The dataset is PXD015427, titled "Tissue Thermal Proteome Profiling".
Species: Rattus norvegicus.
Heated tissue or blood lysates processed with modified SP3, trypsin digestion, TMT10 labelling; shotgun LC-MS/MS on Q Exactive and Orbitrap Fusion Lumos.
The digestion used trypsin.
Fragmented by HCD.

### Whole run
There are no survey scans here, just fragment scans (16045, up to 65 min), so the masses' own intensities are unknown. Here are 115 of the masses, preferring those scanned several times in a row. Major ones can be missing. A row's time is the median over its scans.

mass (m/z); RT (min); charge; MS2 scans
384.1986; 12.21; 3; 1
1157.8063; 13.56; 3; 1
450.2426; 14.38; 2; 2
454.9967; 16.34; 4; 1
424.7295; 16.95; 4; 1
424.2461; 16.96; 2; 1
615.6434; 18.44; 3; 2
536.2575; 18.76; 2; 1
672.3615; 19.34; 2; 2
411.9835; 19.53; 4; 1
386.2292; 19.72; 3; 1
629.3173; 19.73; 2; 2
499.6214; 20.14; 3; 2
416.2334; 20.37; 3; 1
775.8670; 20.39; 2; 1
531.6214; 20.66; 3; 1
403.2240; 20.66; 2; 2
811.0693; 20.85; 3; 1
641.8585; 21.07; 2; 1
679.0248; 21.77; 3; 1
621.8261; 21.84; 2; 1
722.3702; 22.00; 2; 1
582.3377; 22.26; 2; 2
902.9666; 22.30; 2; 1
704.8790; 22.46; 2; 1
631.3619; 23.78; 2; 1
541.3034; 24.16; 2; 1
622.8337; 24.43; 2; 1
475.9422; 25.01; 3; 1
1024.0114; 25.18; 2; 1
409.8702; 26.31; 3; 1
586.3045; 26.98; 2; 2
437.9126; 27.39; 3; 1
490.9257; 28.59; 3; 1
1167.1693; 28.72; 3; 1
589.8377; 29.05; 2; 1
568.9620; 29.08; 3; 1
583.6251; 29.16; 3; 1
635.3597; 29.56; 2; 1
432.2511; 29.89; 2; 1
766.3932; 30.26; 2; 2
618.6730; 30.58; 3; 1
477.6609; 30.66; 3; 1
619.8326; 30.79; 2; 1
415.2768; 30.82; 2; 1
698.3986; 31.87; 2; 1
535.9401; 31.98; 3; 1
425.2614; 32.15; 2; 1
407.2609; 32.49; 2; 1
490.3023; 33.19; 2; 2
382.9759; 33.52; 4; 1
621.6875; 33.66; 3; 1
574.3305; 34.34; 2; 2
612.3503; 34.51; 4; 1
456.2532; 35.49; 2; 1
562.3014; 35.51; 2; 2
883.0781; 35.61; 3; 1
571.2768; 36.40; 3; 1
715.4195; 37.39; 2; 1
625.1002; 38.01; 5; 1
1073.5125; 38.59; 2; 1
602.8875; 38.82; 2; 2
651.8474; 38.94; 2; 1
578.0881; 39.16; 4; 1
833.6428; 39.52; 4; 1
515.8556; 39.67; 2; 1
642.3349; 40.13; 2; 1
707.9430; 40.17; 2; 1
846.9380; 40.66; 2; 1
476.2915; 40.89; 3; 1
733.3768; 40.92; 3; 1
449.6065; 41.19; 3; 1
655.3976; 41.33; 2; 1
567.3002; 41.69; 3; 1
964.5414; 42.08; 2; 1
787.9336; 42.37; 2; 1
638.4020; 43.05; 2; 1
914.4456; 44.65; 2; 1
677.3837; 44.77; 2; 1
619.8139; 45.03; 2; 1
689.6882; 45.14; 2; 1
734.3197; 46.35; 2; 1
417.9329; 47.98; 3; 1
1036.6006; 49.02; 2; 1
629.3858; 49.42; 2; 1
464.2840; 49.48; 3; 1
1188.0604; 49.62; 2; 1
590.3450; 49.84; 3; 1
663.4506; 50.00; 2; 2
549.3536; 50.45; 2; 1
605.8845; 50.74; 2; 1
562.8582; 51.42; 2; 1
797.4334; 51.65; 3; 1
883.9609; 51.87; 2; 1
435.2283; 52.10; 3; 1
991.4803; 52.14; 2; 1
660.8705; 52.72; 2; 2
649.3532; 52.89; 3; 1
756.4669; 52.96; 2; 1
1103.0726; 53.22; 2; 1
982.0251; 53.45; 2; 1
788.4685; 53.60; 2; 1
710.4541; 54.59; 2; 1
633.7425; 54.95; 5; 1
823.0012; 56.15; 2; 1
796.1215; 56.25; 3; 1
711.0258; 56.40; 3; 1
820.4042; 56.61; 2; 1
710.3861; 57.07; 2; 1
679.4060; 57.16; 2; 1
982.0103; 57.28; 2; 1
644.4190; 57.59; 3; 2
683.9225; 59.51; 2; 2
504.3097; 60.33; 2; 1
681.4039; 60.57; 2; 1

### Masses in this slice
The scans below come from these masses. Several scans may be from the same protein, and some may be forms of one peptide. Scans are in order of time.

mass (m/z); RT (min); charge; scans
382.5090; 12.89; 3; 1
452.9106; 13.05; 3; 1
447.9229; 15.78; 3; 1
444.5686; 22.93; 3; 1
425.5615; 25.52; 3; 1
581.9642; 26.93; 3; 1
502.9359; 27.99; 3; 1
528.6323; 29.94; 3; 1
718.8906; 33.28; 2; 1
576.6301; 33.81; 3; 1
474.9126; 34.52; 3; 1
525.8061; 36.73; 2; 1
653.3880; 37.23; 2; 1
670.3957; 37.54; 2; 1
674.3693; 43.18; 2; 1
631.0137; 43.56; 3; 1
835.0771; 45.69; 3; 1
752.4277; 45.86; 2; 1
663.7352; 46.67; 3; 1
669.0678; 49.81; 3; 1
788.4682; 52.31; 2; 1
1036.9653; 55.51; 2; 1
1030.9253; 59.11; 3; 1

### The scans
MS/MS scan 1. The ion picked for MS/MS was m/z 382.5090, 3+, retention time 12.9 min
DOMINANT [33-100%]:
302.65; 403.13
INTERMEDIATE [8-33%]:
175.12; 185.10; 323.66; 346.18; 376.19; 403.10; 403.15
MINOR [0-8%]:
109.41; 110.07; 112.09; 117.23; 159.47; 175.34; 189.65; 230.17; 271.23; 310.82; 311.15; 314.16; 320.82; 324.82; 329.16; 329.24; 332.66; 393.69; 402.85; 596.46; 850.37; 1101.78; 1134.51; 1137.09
What each peak is: -
ID: no peptide assigned

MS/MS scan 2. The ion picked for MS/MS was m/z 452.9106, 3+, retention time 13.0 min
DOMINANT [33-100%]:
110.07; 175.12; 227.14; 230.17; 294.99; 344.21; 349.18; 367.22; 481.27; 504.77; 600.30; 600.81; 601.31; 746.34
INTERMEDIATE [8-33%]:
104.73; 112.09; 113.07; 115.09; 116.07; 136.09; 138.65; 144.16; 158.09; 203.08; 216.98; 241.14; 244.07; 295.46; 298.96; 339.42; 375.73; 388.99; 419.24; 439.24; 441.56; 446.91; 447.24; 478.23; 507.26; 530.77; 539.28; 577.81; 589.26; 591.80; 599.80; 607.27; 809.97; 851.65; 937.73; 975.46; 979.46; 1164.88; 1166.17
What each peak is:
175.12 y1 +R
349.18 y3 +SS
478.23 y4 +E
607.27 y5 +E
507.26 y8++ +HLR
344.21 b1 +(tmt)-N
481.27 b2 +H
241.14 b2++
375.73 b4++ +LR
504.77 b6++ +EE
591.80 b8++ +SS
158.09 y1-NH3
589.26 y5-H2O
746.34 y6-NH3
367.22 b4-NH3++
539.28 b7-H2O++
446.91 prec-H2O+++
447.24 prec-NH3+++
110.07 immonium H
112.09 immonium R-NH3
230.17 cleaved tag
ID: (tmt)-NHLREESSR (prob. 99%)
From: Zinc finger CCCH type containing 13 (Zc3h13, E9PSN4)

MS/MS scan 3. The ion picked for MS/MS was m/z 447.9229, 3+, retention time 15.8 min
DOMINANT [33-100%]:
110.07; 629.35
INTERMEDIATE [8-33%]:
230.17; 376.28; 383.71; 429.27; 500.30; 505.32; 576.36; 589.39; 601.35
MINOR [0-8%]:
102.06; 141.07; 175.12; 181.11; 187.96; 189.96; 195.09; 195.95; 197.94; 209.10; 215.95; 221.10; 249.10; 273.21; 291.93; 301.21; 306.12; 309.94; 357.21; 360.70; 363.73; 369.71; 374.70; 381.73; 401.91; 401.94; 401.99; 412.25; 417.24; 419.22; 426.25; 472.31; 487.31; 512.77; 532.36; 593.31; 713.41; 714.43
What each peak is:
376.28 y1 +K(tmt)
505.32 y2 +E
576.36 y3 +A
713.41 y4 +H
357.21 y4++
301.21 b1 +(tmt)-A
429.27 b2 +Q
500.30 b3 +A
629.35 b4 +E
383.71 b5++ +H
419.22 b6++ +A
487.31 y2-H2O
512.77 y7-NH3++
374.70 b5-H2O++
273.21 a1
472.31 a3
601.35 a4
181.11 internal HA-CO
209.10 internal HA
102.06 immonium E
110.07 immonium H
230.17 cleaved tag
ID: (tmt)-AQAEHAEK(tmt) (prob. 99%)
From: Bromodomain containing 4 (Brd4, D3ZGX8)

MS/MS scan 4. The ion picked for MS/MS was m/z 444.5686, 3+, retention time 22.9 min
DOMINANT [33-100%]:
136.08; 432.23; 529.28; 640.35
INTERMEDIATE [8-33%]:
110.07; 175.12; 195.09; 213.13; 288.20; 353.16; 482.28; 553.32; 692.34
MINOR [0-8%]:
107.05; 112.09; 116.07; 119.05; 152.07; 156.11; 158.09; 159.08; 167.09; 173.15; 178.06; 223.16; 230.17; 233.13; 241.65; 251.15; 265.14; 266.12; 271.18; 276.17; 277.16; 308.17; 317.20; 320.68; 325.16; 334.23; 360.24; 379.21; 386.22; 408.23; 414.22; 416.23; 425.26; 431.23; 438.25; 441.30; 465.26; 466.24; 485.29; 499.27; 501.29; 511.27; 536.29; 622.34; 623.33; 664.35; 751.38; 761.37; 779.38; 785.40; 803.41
What each peak is:
175.12 y1 +R
288.20 y2 +L
425.26 y3 +H
213.13 y3++
482.28 y4 +G
241.65 y4++
553.32 y5 +A
277.16 y5++
640.35 y6 +S
320.68 y6++
803.41 y7 +Y
317.20 b1 +(tmt)-S
432.23 b2 +D
529.28 b3 +P
692.34 b4 +Y
779.38 b5 +S
158.09 y1-NH3
271.18 y2-NH3
408.23 y3-NH3
465.26 y4-NH3
536.29 y5-NH3
622.34 y6-H2O
623.33 y6-NH3
785.40 y7-H2O
414.22 b2-H2O
511.27 b3-H2O
761.37 b5-H2O
501.29 a3
664.35 a4
751.38 a5
159.08 internal SA
167.09 internal GH-CO
195.09 internal GH
223.16 internal HL-CO
251.15 internal HL
266.12 internal AGH
308.17 internal GHL
353.16 internal SAGH
379.21 internal AGHL
110.07 immonium H
112.09 immonium R-NH3
136.08 immonium Y
230.17 cleaved tag
ID: (tmt)-SDPYSAGHLR (prob. 99%)
From: Bromodomain containing 4 (Brd4, D3ZGX8)

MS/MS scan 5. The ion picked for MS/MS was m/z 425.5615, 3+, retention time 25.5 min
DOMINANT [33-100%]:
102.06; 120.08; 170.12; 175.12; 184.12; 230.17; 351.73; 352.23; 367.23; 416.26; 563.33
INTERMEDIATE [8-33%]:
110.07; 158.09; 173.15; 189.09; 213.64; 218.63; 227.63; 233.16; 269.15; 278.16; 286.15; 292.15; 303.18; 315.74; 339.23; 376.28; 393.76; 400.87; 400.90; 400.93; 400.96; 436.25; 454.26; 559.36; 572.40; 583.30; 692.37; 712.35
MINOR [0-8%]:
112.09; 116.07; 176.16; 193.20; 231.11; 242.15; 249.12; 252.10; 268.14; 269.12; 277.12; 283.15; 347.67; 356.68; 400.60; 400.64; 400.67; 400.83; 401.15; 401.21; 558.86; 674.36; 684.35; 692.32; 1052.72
What each peak is:
175.12 y1 +R
303.18 y2 +Q
416.26 y3 +L
563.33 y4 +F
692.37 y5 +E
367.23 b1 +(tmt)-H
184.12 b1++
454.26 b2 +S
227.63 b2++
583.30 b3 +E
292.15 b3++
712.35 b4 +E
356.68 b4++
158.09 y1-NH3
286.15 y2-NH3
674.36 y5-H2O
436.25 b2-H2O
218.63 b2-H2O++
283.15 b3-H2O++
347.67 b4-H2O++
339.23 a1
684.35 a4
242.15 internal LQ
249.12 internal EF-CO
277.12 internal EF
102.06 immonium E
110.07 immonium H
112.09 immonium R-NH3
120.08 immonium F
230.17 cleaved tag
ID: (tmt)-HSEEFLQR (prob. 99%)
From: Uncharacterized protein RGD1309188_predicted (Timm29, A6JNT6)

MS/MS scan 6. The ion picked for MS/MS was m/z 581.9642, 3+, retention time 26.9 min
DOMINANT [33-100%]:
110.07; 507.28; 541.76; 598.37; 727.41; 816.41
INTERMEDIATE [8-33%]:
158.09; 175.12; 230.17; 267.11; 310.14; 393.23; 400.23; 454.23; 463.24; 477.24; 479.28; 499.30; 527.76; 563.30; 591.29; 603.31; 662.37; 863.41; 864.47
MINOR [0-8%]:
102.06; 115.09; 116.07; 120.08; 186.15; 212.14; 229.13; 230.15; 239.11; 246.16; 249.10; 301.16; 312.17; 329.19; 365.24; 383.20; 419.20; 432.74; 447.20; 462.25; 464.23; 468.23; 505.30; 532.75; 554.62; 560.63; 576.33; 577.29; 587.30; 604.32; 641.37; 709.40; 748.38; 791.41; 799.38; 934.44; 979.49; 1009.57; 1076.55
What each peak is:
175.12 y1 +R
246.16 y2 +A
464.23 y4 +AM(ox)
563.30 y5 +V
662.37 y6 +V
791.41 y7 +E
393.23 b1 +(tmt)-Y
507.28 b2 +N
604.32 b3 +P
816.41 b5 +PD
477.24 b6++ +H
541.76 b7++ +E
591.29 b8++ +V
158.09 y1-NH3
229.13 y2-NH3
329.19 y3-CH4SO
400.23 y4-CH4SO
447.20 y4-NH3
499.30 y5-CH4SO
598.37 y6-CH4SO
727.41 y7-CH4SO
864.47 y8-CH4SO
979.49 y9-CH4SO
1076.55 y10-CH4SO
587.30 b3-NH3
799.38 b5-NH3
468.23 b6-H2O++
532.75 b7-H2O++
365.24 a1
479.28 a2
576.33 a3
560.63 prec-CH4SO+++
239.11 internal HE-CO
249.10 internal HE-H2O
267.11 internal HE
310.14 internal PPD
102.06 immonium E
110.07 immonium H
230.17 cleaved tag
ID: (tmt)-YNPPDHEVVAM(ox)AR (prob. 99%)
From: Bromodomain containing 4 (Brd4, D3ZGX8)

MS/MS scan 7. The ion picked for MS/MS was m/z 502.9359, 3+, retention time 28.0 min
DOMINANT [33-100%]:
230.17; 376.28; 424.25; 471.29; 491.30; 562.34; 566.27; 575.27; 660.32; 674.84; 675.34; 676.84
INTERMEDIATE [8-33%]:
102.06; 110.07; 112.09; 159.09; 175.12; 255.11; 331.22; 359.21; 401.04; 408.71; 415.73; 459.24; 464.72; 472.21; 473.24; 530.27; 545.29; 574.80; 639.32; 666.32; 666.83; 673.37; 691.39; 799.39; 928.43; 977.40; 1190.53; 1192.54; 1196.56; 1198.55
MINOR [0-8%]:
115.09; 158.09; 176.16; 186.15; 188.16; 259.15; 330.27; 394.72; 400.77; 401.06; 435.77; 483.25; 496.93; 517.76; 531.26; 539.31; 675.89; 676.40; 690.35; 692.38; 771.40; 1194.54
What each peak is:
376.28 y1 +K(tmt)
491.30 y2 +D
562.34 y3 +A
691.39 y4 +E
424.25 y5++ +R
574.80 y7++ +WD
359.21 b1 +(tmt)-E
545.29 b2 +W
660.32 b3 +D
408.71 b4++ +R
473.24 b5++ +E
566.27 b7++ +AD
673.37 y4-H2O
415.73 y5-NH3++
799.39 b4-NH3
928.43 b5-NH3
464.72 b5-NH3++
331.22 a1
496.93 prec-H2O+++
472.21 internal DREA
102.06 immonium E
112.09 immonium R-NH3
159.09 immonium W
230.17 cleaved tag
ID: (tmt)-EWDREADK(tmt) (prob. 99%)
From: Zinc finger CCCH type containing 13 (Zc3h13, E9PSN4)

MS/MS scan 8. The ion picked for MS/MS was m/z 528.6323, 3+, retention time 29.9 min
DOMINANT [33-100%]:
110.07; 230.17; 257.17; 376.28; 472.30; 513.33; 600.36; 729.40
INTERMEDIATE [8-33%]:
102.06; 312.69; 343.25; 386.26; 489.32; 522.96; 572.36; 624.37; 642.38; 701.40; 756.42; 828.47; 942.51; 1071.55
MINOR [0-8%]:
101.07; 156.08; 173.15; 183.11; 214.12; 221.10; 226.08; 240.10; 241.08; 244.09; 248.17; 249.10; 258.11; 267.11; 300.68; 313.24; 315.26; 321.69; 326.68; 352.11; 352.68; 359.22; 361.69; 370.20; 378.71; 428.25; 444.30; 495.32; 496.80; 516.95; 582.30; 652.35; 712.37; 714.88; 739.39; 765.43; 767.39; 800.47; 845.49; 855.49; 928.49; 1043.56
What each peak is:
376.28 y1 +K(tmt)
513.33 y2 +H
257.17 y2++
642.38 y3 +E
321.69 y3++
756.42 y4 +N
378.71 y4++
855.49 y5 +V
428.25 y5++
343.25 b1 +(tmt)-L
472.30 b2 +E
600.36 b3 +Q
729.40 b4 +E
828.47 b5 +V
942.51 b6 +N
1071.55 b7 +E
495.32 y2-H2O
624.37 y3-H2O
312.69 y3-H2O++
739.39 y4-NH3
370.20 y4-NH3++
712.37 b4-NH3
315.26 a1
444.30 a2
572.36 a3
701.40 a4
800.47 a5
1043.56 a7
522.96 prec-NH3+++
214.12 internal VN
226.08 internal NE-H2O
240.10 internal EQ-H2O
244.09 internal NE
249.10 internal EH-H2O
258.11 internal EQ
267.11 internal EH
101.07 immonium Q
102.06 immonium E
110.07 immonium H
230.17 cleaved tag
ID: (tmt)-LEQEVNEHK(tmt) (prob. 99%)
From: Rho-associated protein kinase 1 (Rock1, Q63644)

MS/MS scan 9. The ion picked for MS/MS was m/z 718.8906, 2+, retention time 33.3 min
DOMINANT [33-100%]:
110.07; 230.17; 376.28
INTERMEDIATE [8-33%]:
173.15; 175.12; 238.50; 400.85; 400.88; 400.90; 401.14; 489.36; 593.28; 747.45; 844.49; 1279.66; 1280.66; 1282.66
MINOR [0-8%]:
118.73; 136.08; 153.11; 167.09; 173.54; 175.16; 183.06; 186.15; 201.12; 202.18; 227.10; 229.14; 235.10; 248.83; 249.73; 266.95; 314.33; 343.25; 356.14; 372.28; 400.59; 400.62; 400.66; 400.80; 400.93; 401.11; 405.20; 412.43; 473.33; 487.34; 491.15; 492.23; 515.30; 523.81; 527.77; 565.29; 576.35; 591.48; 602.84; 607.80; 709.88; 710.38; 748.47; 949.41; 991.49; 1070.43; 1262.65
What each peak is: -
ID: none found

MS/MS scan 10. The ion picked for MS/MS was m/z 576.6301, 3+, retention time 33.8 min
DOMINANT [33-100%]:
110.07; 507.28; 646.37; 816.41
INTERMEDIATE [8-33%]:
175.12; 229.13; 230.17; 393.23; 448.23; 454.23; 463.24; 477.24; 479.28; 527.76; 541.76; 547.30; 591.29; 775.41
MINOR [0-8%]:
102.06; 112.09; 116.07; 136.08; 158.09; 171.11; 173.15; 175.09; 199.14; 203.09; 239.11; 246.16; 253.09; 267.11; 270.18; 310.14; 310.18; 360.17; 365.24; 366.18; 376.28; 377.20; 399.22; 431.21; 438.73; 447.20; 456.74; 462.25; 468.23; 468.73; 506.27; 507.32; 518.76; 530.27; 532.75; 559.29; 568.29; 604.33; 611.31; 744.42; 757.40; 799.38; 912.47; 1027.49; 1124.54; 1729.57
Relative to scan 6, this peptide measures about 16.00 Da lighter. Shared peaks include scan 6's b2, b3, b5, b6++, b7++, b8++, y1 and y2. Shifted by that mass: that scan's y4 to 448.23, y5 to 547.30, y6 to 646.37, y7 to 775.41.
What each peak is:
175.12 y1 +R
246.16 y2 +A
377.20 y3 +M
448.23 y4 +A
547.30 y5 +V
646.37 y6 +V
775.41 y7 +E
912.47 y8 +H
456.74 y8++
1027.49 y9 +D
1124.54 y10 +P
611.31 y11++ +P
393.23 b1 +(tmt)-Y
507.28 b2 +N
604.33 b3 +P
816.41 b5 +PD
477.24 b6++ +H
541.76 b7++ +E
591.29 b8++ +V
158.09 y1-NH3
229.13 y2-NH3
360.17 y3-NH3
431.21 y4-NH3
530.27 y5-NH3
757.40 y7-H2O
799.38 b5-NH3
468.23 b6-H2O++
468.73 b6-NH3++
532.75 b7-H2O++
365.24 a1
479.28 a2
171.11 internal VA
175.09 internal AM-CO
199.14 internal VV
203.09 internal AM
239.11 internal HE-CO
253.09 internal DH
267.11 internal HE
270.18 internal VVA
310.14 internal PPD
366.18 internal HEV
399.22 internal EVVA
447.20 internal PPDH
102.06 immonium E
110.07 immonium H
112.09 immonium R-NH3
136.08 immonium Y
230.17 cleaved tag
ID: (tmt)-YNPPDHEVVAMAR (prob. 99%)
From: Bromodomain containing 4 (Brd4, D3ZGX8)

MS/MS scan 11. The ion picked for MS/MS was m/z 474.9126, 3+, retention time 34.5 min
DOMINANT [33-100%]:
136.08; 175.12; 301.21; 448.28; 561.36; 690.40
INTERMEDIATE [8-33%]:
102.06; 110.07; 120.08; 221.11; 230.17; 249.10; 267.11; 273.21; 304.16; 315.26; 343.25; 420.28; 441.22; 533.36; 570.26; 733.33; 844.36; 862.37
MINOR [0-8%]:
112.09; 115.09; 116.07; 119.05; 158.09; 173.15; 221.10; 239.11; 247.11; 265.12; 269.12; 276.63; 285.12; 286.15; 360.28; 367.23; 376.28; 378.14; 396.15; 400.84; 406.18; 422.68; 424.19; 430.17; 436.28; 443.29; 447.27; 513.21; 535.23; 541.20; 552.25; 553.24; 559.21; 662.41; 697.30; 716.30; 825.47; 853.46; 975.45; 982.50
What each peak is:
175.12 y1 +R
304.16 y2 +E
441.22 y3 +H
221.11 y3++
570.26 y4 +E
733.33 y5 +Y
862.37 y6 +E
975.45 y7 +I
301.21 b1 +(tmt)-A
448.28 b2 +F
561.36 b3 +I
690.40 b4 +E
853.46 b5 +Y
982.50 b6 +E
158.09 y1-NH3
286.15 y2-H2O
424.19 y3-NH3
552.25 y4-H2O
553.24 y4-NH3
276.63 y4-H2O++
716.30 y5-NH3
844.36 y6-H2O
422.68 y6-H2O++
273.21 a1
420.28 a2
533.36 a3
662.41 a4
825.47 a5
239.11 internal EH-CO
249.10 internal EH-H2O
267.11 internal EH
378.14 internal EHE-H2O
396.15 internal EHE
430.17 internal YEH
559.21 internal EYEH
102.06 immonium E
110.07 immonium H
112.09 immonium R-NH3
120.08 immonium F
136.08 immonium Y
230.17 cleaved tag
ID: (tmt)-AFIEYEHER (prob. 99%)
From: U1 small nuclear ribonucleoprotein 70 kDa (Snrnp70, F7FIU1)

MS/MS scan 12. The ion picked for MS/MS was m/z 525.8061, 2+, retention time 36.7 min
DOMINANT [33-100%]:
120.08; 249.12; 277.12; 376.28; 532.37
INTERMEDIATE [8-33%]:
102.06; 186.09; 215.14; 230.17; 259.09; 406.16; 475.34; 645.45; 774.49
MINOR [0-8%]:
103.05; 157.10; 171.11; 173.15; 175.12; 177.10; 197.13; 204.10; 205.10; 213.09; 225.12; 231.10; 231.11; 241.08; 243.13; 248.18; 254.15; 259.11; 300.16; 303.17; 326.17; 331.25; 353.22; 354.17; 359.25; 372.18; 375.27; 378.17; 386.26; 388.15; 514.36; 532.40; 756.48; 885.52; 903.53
What each peak is:
376.28 y1 +K(tmt)
475.34 y2 +V
532.37 y3 +G
645.45 y4 +L
774.49 y5 +E
903.53 y6 +E
277.12 b2 +FE
406.16 b3 +E
359.25 y1-NH3
514.36 y3-H2O
756.48 y5-H2O
885.52 y6-H2O
259.11 b2-H2O
388.15 b3-H2O
249.12 a2
378.17 a3
157.10 internal GV
171.11 internal LG
215.14 internal EL-CO
225.12 internal EL-H2O
231.10 internal EE-CO
241.08 internal EE-H2O
243.13 internal EL
259.09 internal EE
300.16 internal ELG
354.17 internal EEL-H2O
372.18 internal EEL
102.06 immonium E
120.08 immonium F
230.17 cleaved tag
ID: FEELGVK(tmt) (prob. 99%)
From: Lactoylglutathione lyase (Glo1, Q6P7Q4)

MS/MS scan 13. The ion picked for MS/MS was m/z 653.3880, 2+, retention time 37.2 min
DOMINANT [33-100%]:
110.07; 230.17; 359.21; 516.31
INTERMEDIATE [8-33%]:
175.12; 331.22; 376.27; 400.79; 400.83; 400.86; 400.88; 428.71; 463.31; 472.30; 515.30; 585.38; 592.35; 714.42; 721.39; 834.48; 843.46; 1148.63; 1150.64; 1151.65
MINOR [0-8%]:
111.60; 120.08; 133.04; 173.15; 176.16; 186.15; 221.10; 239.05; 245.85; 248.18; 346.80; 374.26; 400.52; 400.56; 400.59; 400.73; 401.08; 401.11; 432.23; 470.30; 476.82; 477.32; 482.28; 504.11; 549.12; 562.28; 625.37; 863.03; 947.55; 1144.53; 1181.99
What each peak is:
376.27 y1 +K(tmt)
463.31 y2 +S
592.35 y3 +E
721.39 y4 +E
834.48 y5 +I
947.55 y6 +L
359.21 b1 +(tmt)-E
472.30 b2 +L
585.38 b3 +I
714.42 b4 +E
843.46 b5 +E
331.22 a1
230.17 cleaved tag
ID: (tmt)-ELIEESK(tmt) (prob. 99%)
From: G-patch domain and KOW motifs-containing protein (Gpkow, G3V8Z3)

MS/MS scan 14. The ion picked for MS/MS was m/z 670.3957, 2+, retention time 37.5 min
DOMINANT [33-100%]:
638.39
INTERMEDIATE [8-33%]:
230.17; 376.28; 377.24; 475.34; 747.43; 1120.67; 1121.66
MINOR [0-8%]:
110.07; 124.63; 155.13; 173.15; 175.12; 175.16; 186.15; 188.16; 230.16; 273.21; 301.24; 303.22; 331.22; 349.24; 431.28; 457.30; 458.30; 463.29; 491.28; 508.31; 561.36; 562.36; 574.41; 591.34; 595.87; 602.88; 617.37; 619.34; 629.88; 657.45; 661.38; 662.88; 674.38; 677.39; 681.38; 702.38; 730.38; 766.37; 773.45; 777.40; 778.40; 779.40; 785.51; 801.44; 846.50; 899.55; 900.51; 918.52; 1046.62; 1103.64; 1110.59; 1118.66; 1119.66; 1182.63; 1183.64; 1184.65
What each peak is:
376.28 y1 +K(tmt)
475.34 y2 +V
574.41 y3 +V
377.24 b1 +(tmt)-F
491.28 b2 +N
619.34 b3 +Q
766.37 b4 +M(ox)
657.45 y4-CH4SO
785.51 y5-CH4SO
899.55 y6-CH4SO
702.38 b4-CH4SO
801.44 b5-CH4SO
900.51 b6-CH4SO
349.24 a1
463.29 a2
591.34 a3
638.39 prec-CH4SO++
230.17 cleaved tag
ID: (tmt)-FNQM(ox)VVK(tmt) (prob. 99%)
From: Rho-associated protein kinase 1 (Rock1, Q63644)

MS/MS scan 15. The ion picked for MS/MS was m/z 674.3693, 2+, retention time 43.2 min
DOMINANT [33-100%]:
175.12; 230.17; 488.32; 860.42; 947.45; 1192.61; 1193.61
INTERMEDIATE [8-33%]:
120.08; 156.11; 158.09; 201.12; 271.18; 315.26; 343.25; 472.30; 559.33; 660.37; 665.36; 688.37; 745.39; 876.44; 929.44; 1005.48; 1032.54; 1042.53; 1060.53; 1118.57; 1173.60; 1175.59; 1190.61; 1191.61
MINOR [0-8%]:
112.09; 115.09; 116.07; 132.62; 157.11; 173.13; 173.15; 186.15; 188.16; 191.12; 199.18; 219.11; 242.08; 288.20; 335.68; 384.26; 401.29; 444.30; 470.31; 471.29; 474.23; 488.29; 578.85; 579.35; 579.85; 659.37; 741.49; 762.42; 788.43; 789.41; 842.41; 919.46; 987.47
What each peak is:
175.12 y1 +R
288.20 y2 +L
401.29 y3 +L
488.32 y4 +S
660.37 y6 +GD
789.41 y7 +E
876.44 y8 +S
1005.48 y9 +E
343.25 b1 +(tmt)-L
472.30 b2 +E
559.33 b3 +S
688.37 b4 +E
745.39 b5 +G
860.42 b6 +D
947.45 b7 +S
1060.53 b8 +L
157.11 y1-H2O
158.09 y1-NH3
271.18 y2-NH3
384.26 y3-NH3
470.31 y4-H2O
471.29 y4-NH3
987.47 y9-H2O
842.41 b6-H2O
929.44 b7-H2O
1042.53 b8-H2O
315.26 a1
444.30 a2
919.46 a7
1032.54 a8
665.36 prec-H2O++
173.13 internal SL-CO
201.12 internal SL
112.09 immonium R-NH3
230.17 cleaved tag
ID: (tmt)-LESEGDSLLR (prob. 99%)
From: Protein transport protein Sec31A (Sec31a, Q9Z2Q1)

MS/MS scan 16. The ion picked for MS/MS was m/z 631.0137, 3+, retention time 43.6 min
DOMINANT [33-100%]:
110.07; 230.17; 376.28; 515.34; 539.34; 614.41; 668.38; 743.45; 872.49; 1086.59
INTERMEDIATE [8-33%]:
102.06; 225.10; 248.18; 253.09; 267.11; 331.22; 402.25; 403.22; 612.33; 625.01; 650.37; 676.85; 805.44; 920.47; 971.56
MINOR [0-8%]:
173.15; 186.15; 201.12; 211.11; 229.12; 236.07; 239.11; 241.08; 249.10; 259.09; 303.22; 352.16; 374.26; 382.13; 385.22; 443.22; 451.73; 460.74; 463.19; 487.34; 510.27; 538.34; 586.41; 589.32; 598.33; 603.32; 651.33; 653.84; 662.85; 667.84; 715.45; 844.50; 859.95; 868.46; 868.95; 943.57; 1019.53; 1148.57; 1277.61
What each peak is:
376.28 y1 +K(tmt)
539.34 y2 +Y
668.38 y3 +E
805.44 y4 +H
403.22 y4++
920.47 y5 +D
460.74 y5++
1019.53 y6 +V
510.27 y6++
1148.57 y7 +E
1277.61 y8 +E
331.22 b1 +(tmt)-T
402.25 b2 +A
515.34 b3 +L
614.41 b4 +V
743.45 b5 +E
872.49 b6 +E
971.56 b7 +V
1086.59 b8 +D
612.33 b9++ +H
676.85 b10++ +E
650.37 y3-H2O
451.73 y5-H2O++
603.32 b9-H2O++
667.84 b10-H2O++
303.22 a1
374.26 a2
487.34 a3
586.41 a4
715.45 a5
844.50 a6
943.57 a7
625.01 prec-H2O+++
201.12 internal VE-CO
211.11 internal VE-H2O
225.10 internal DH-CO
229.12 internal VE
239.11 internal HE-CO
241.08 internal EE-H2O
249.10 internal HE-H2O
253.09 internal DH
259.09 internal EE
267.11 internal HE
352.16 internal VDH
382.13 internal DHE
102.06 immonium E
110.07 immonium H
230.17 cleaved tag
ID: (tmt)-TALVEEVDHEYK(tmt) (prob. 99%)
From: Uncharacterized protein (Trim30d, A0ABK0L4N2)

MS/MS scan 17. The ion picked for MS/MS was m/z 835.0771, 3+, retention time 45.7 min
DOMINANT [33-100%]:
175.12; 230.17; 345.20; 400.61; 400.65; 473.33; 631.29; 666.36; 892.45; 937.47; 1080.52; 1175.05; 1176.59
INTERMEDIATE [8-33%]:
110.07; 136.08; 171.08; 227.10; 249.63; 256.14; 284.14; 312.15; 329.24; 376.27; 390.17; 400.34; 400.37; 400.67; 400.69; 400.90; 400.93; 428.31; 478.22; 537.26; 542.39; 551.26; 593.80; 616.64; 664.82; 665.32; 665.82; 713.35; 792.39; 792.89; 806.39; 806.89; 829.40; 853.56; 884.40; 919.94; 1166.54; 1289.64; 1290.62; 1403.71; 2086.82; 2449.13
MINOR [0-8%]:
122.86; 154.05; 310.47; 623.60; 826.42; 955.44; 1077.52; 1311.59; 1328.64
What each peak is:
175.12 y1 +R
666.36 y5
892.45 y7 +PE
345.20 b1 +(tmt)-D
631.29 b5
551.26 b10++
1328.64 b12 +LN
664.82 b12++
713.35 b13++ +P
806.39 b14++ +W
792.89 y13-H2O++
884.40 b8-NH3
955.44 b9-NH3
478.22 b9-NH3++
829.40 prec-NH3+++
390.17 internal PEY
136.08 immonium Y
230.17 cleaved tag
665.32 b12++ 13C
665.82 b12++ 13C2
806.89 b14++ 13C
ID: (tmt)-DGGGDGGRAELNPWPEYINTR (prob. 90%)
From: threonine--tRNA ligase (Tars1, A0A0G2K9V6)

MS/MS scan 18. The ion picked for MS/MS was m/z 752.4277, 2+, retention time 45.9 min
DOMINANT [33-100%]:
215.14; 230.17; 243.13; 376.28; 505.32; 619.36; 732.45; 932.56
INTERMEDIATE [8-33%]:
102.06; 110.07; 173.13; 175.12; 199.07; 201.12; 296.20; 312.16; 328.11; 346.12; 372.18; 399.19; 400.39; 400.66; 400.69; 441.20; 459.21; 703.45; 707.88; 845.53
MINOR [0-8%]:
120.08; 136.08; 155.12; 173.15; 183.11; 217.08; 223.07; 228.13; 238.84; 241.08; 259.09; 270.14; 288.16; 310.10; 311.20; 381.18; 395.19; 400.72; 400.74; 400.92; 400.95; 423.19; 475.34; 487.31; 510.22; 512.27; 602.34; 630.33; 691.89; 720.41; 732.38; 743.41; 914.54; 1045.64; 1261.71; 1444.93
What each peak is:
376.28 y1 +K(tmt)
505.32 y2 +E
619.36 y3 +N
732.45 y4 +I
845.53 y5 +I
932.56 y6 +S
1045.64 y7 +L
1261.71 y9 +ES
243.13 b2 +LE
372.18 b3 +E
459.21 b4 +S
487.31 y2-H2O
602.34 y3-NH3
441.20 b4-H2O
215.14 a2
173.13 internal SL-CO
183.11 internal SL-H2O
199.07 internal ES-H2O
201.12 internal SL
217.08 internal ES
228.13 internal IN
241.08 internal EE-H2O
259.09 internal EE
270.14 internal SLS-H2O
288.16 internal SLS
328.11 internal EES-H2O
346.12 internal EES
102.06 immonium E
230.17 cleaved tag
ID: LEESLSIINEK(tmt) (prob. 99%)
From: Protein phosphatase 1 regulatory subunit 21 (Ppp1r21, F1LYZ8)

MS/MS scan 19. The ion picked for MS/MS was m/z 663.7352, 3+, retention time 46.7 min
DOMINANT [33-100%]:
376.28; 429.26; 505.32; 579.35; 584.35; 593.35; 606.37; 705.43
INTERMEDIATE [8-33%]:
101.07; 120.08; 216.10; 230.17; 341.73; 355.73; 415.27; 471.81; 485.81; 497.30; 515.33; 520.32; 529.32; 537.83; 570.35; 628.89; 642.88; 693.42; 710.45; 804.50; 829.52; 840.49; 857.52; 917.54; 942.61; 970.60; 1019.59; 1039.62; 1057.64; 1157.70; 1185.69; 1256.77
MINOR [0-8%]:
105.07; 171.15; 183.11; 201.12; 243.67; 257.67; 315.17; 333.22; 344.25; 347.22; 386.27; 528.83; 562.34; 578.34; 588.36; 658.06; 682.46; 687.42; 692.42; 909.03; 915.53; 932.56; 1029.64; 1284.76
What each peak is:
376.28 y1 +K(tmt)
505.32 y2 +E
606.37 y3 +T
705.43 y4 +V
804.50 y5 +V
932.56 y6 +Q
1019.59 y7 +S
386.27 b1 +(tmt)-R
257.67 b2++ +Q
710.45 b4 +PV
355.73 b4++
857.52 b5 +F
429.26 b5++
970.60 b6 +I
485.81 b6++
1057.64 b7 +S
529.32 b7++
1185.69 b8 +Q
593.35 b8++
1284.76 b9 +V
642.88 b9++
692.42 b10++ +V
588.36 y3-H2O
687.42 y4-H2O
915.53 y6-NH3
497.30 b2-NH3
693.42 b4-NH3
347.22 b4-NH3++
840.49 b5-NH3
1039.62 b7-H2O
520.32 b7-H2O++
584.35 b8-H2O++
682.46 a4
829.52 a5
942.61 a6
1029.64 a7
1157.70 a8
1256.77 a9
658.06 prec-NH3+++
183.11 internal IS-H2O
201.12 internal IS
216.10 internal SQ
315.17 internal SQV
101.07 immonium Q
120.08 immonium F
230.17 cleaved tag
ID: (tmt)-RQPVFISQVVTEK(tmt) (prob. 99%)
From: Protein transport protein Sec31A (Sec31a, Q9Z2Q1)

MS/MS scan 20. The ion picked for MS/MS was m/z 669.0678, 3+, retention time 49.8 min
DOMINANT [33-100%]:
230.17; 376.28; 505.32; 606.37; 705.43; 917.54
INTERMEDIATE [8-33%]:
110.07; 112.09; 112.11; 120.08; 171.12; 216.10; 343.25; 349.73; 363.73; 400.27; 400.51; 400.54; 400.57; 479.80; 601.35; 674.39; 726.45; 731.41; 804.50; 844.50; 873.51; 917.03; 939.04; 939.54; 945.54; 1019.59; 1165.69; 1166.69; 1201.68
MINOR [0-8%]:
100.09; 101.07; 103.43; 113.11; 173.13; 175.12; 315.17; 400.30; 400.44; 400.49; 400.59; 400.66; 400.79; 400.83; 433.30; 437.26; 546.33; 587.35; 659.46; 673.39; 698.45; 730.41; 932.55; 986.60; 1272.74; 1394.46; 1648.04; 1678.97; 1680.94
Relative to scan 19, the neutral mass is about 16.00 Da heavier. The peaks in common include that scan's y1, y2, y3, y4, y5, y6 and y7. Moved by the same mass, divided by the ion's charge: scan 19's b4 to 726.45, b4++ to 363.73, b5 to 873.51, b5++ to 437.26, b6 to 986.60.
What each peak is:
376.28 y1 +K(tmt)
505.32 y2 +E
606.37 y3 +T
705.43 y4 +V
804.50 y5 +V
932.55 y6 +Q
1019.59 y7 +S
726.45 b4
363.73 b4++
873.51 b5 +F
437.26 b5++
986.60 b6 +I
1201.68 b8 +SQ
601.35 b8++
698.45 a4
216.10 internal SQ
315.17 internal SQV
101.07 immonium Q
112.09 immonium R-NH3
120.08 immonium F
230.17 cleaved tag
ID: (tmt)-RQP(ox)VFISQVVTEK(tmt) (prob. 70%)
From: Protein transport protein Sec31A (Sec31a, Q9Z2Q1), if the peptide is right

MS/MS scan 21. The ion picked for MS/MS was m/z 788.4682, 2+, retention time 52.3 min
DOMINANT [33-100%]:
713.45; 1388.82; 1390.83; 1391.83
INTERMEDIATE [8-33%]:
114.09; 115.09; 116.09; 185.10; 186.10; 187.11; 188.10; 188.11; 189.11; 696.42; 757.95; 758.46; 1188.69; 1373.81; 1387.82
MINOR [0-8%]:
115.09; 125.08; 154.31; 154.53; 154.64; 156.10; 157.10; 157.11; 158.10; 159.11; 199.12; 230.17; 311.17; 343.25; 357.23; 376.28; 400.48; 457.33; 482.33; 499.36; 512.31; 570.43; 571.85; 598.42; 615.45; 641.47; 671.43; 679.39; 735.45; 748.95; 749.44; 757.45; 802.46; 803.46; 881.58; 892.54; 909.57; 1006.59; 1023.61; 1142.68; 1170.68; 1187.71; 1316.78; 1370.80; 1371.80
What each peak is: -
ID: no peptide assigned

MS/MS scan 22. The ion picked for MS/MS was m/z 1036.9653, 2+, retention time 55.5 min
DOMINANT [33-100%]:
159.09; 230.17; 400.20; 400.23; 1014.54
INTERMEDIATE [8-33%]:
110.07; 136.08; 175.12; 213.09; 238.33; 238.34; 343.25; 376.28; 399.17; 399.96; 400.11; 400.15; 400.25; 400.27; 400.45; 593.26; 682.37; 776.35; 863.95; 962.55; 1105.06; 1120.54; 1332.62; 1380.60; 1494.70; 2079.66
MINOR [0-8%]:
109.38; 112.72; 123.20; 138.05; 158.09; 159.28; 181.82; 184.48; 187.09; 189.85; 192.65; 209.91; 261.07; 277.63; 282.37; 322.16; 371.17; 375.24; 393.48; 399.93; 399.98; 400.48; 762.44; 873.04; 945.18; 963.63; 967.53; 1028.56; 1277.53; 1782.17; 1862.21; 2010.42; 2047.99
What each peak is: -
ID: no peptide assigned

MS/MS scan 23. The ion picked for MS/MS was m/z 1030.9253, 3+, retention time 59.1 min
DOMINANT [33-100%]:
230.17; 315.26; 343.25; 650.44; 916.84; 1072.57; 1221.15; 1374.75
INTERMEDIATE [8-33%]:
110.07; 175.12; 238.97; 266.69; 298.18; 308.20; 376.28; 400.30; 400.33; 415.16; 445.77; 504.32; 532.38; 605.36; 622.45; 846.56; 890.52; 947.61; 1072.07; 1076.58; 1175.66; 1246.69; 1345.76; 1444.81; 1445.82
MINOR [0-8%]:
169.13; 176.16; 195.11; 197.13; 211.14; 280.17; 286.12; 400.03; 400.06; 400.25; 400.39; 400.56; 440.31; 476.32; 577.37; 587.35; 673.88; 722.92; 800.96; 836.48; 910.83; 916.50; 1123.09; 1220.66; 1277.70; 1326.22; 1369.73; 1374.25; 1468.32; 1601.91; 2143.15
What each peak is:
376.28 y1 +K(tmt)
532.38 y2 +R
266.69 y2++
890.52 y6
445.77 y6++
1076.58 y8 +GE
1175.66 y9 +V
1246.69 y10 +A
1345.76 y11 +V
1444.81 y12 +V
722.92 y12++
800.96 y14++ +GV
836.48 y15++ +A
2143.15 y20
1072.07 y20++
1220.66 y23++ +PVT
1374.25 y26++ +PPL
916.50 y26+++
343.25 b1 +(tmt)-L
440.31 b2 +P
650.44 b4 +PL
846.56 b6 +PV
947.61 b7 +T
315.26 a1
622.45 a4
169.13 internal PV-CO
195.11 internal PP
197.13 internal PV
211.14 internal PL
280.17 internal PVT-H2O
286.12 internal PGM
298.18 internal PVT
308.20 internal PPL
415.16 internal PGME
504.32 internal PPLPV
605.36 internal PPLPVT
230.17 cleaved tag
916.84 y26+++ 13C
1072.57 y20++ 13C
1221.15 y23++ 13C
1374.75 y26++ 13C
1445.82 y12 13C
ID: (tmt)-LPPLPVTPGMEGAGVVVAVGEGVSDRK(tmt) via the M+1 peak (prob. 99%)
From: Synaptic vesicle membrane protein VAT-1 homolog (Vat1, Q3MIE4)

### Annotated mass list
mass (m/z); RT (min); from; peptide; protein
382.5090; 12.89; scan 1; unknown; -
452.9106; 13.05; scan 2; (tmt)-NHLREESSR; Zc3h13
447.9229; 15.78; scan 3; (tmt)-AQAEHAEK(tmt); Brd4
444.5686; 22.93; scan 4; (tmt)-SDPYSAGHLR; Brd4
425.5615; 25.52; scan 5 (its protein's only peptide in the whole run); (tmt)-HSEEFLQR; Timm29 (rests on one peptide)
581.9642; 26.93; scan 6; (tmt)-YNPPDHEVVAM(ox)AR; Brd4
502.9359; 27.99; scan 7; (tmt)-EWDREADK(tmt); Zc3h13
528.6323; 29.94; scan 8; (tmt)-LEQEVNEHK(tmt); Rock1
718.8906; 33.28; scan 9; unknown; -
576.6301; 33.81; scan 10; (tmt)-YNPPDHEVVAMAR; Brd4
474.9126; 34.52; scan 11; (tmt)-AFIEYEHER; Snrnp70
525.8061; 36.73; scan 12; FEELGVK(tmt); Glo1
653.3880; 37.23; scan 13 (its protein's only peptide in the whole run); (tmt)-ELIEESK(tmt); Gpkow (rests on one peptide)
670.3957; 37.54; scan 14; (tmt)-FNQM(ox)VVK(tmt); Rock1
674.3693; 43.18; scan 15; (tmt)-LESEGDSLLR; Sec31a
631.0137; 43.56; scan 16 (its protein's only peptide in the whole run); (tmt)-TALVEEVDHEYK(tmt); Trim30d (rests on one peptide)
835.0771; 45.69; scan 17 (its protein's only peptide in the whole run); (tmt)-DGGGDGGRAELNPWPEYINTR; Tars1 (rests on one peptide)
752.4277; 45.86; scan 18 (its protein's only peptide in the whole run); LEESLSIINEK(tmt); Ppp1r21 (rests on one peptide)
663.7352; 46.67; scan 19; (tmt)-RQPVFISQVVTEK(tmt); Sec31a
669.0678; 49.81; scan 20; (tmt)-RQP(ox)VFISQVVTEK(tmt) (uncertain); Sec31a, if the peptide is right
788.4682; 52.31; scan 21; unknown; -
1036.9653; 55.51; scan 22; unknown; -
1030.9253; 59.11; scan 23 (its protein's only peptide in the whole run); (tmt)-LPPLPVTPGMEGAGVVVAVGEGVSDRK(tmt) via the M+1 peak; Vat1 (rests on one peptide)

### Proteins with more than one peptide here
- Scans 2 and 7: 2 peptides of Zinc finger CCCH type containing 13 (Zc3h13, E9PSN4). These scans cover residues 589-597 and 1385-1392 of its 1728 residues.
- Scans 3, 4, 6 and 10: 3 peptides of Bromodomain containing 4 (Brd4, D3ZGX8). These scans cover residues 682-694, 1307-1316 and 1499-1506 of its 1619 residues.
- Scans 8 and 14: 2 peptides of Rho-associated protein kinase 1 (Rock1, Q63644). These scans cover residues 684-692 and 1048-1054 of its 1369 residues.
- Scans 15 and 19: 2 peptides of Protein transport protein Sec31A (Sec31a, Q9Z2Q1). These scans cover residues 423-435 and 676-685 of its 1249 residues. Scan 20 may belong here too.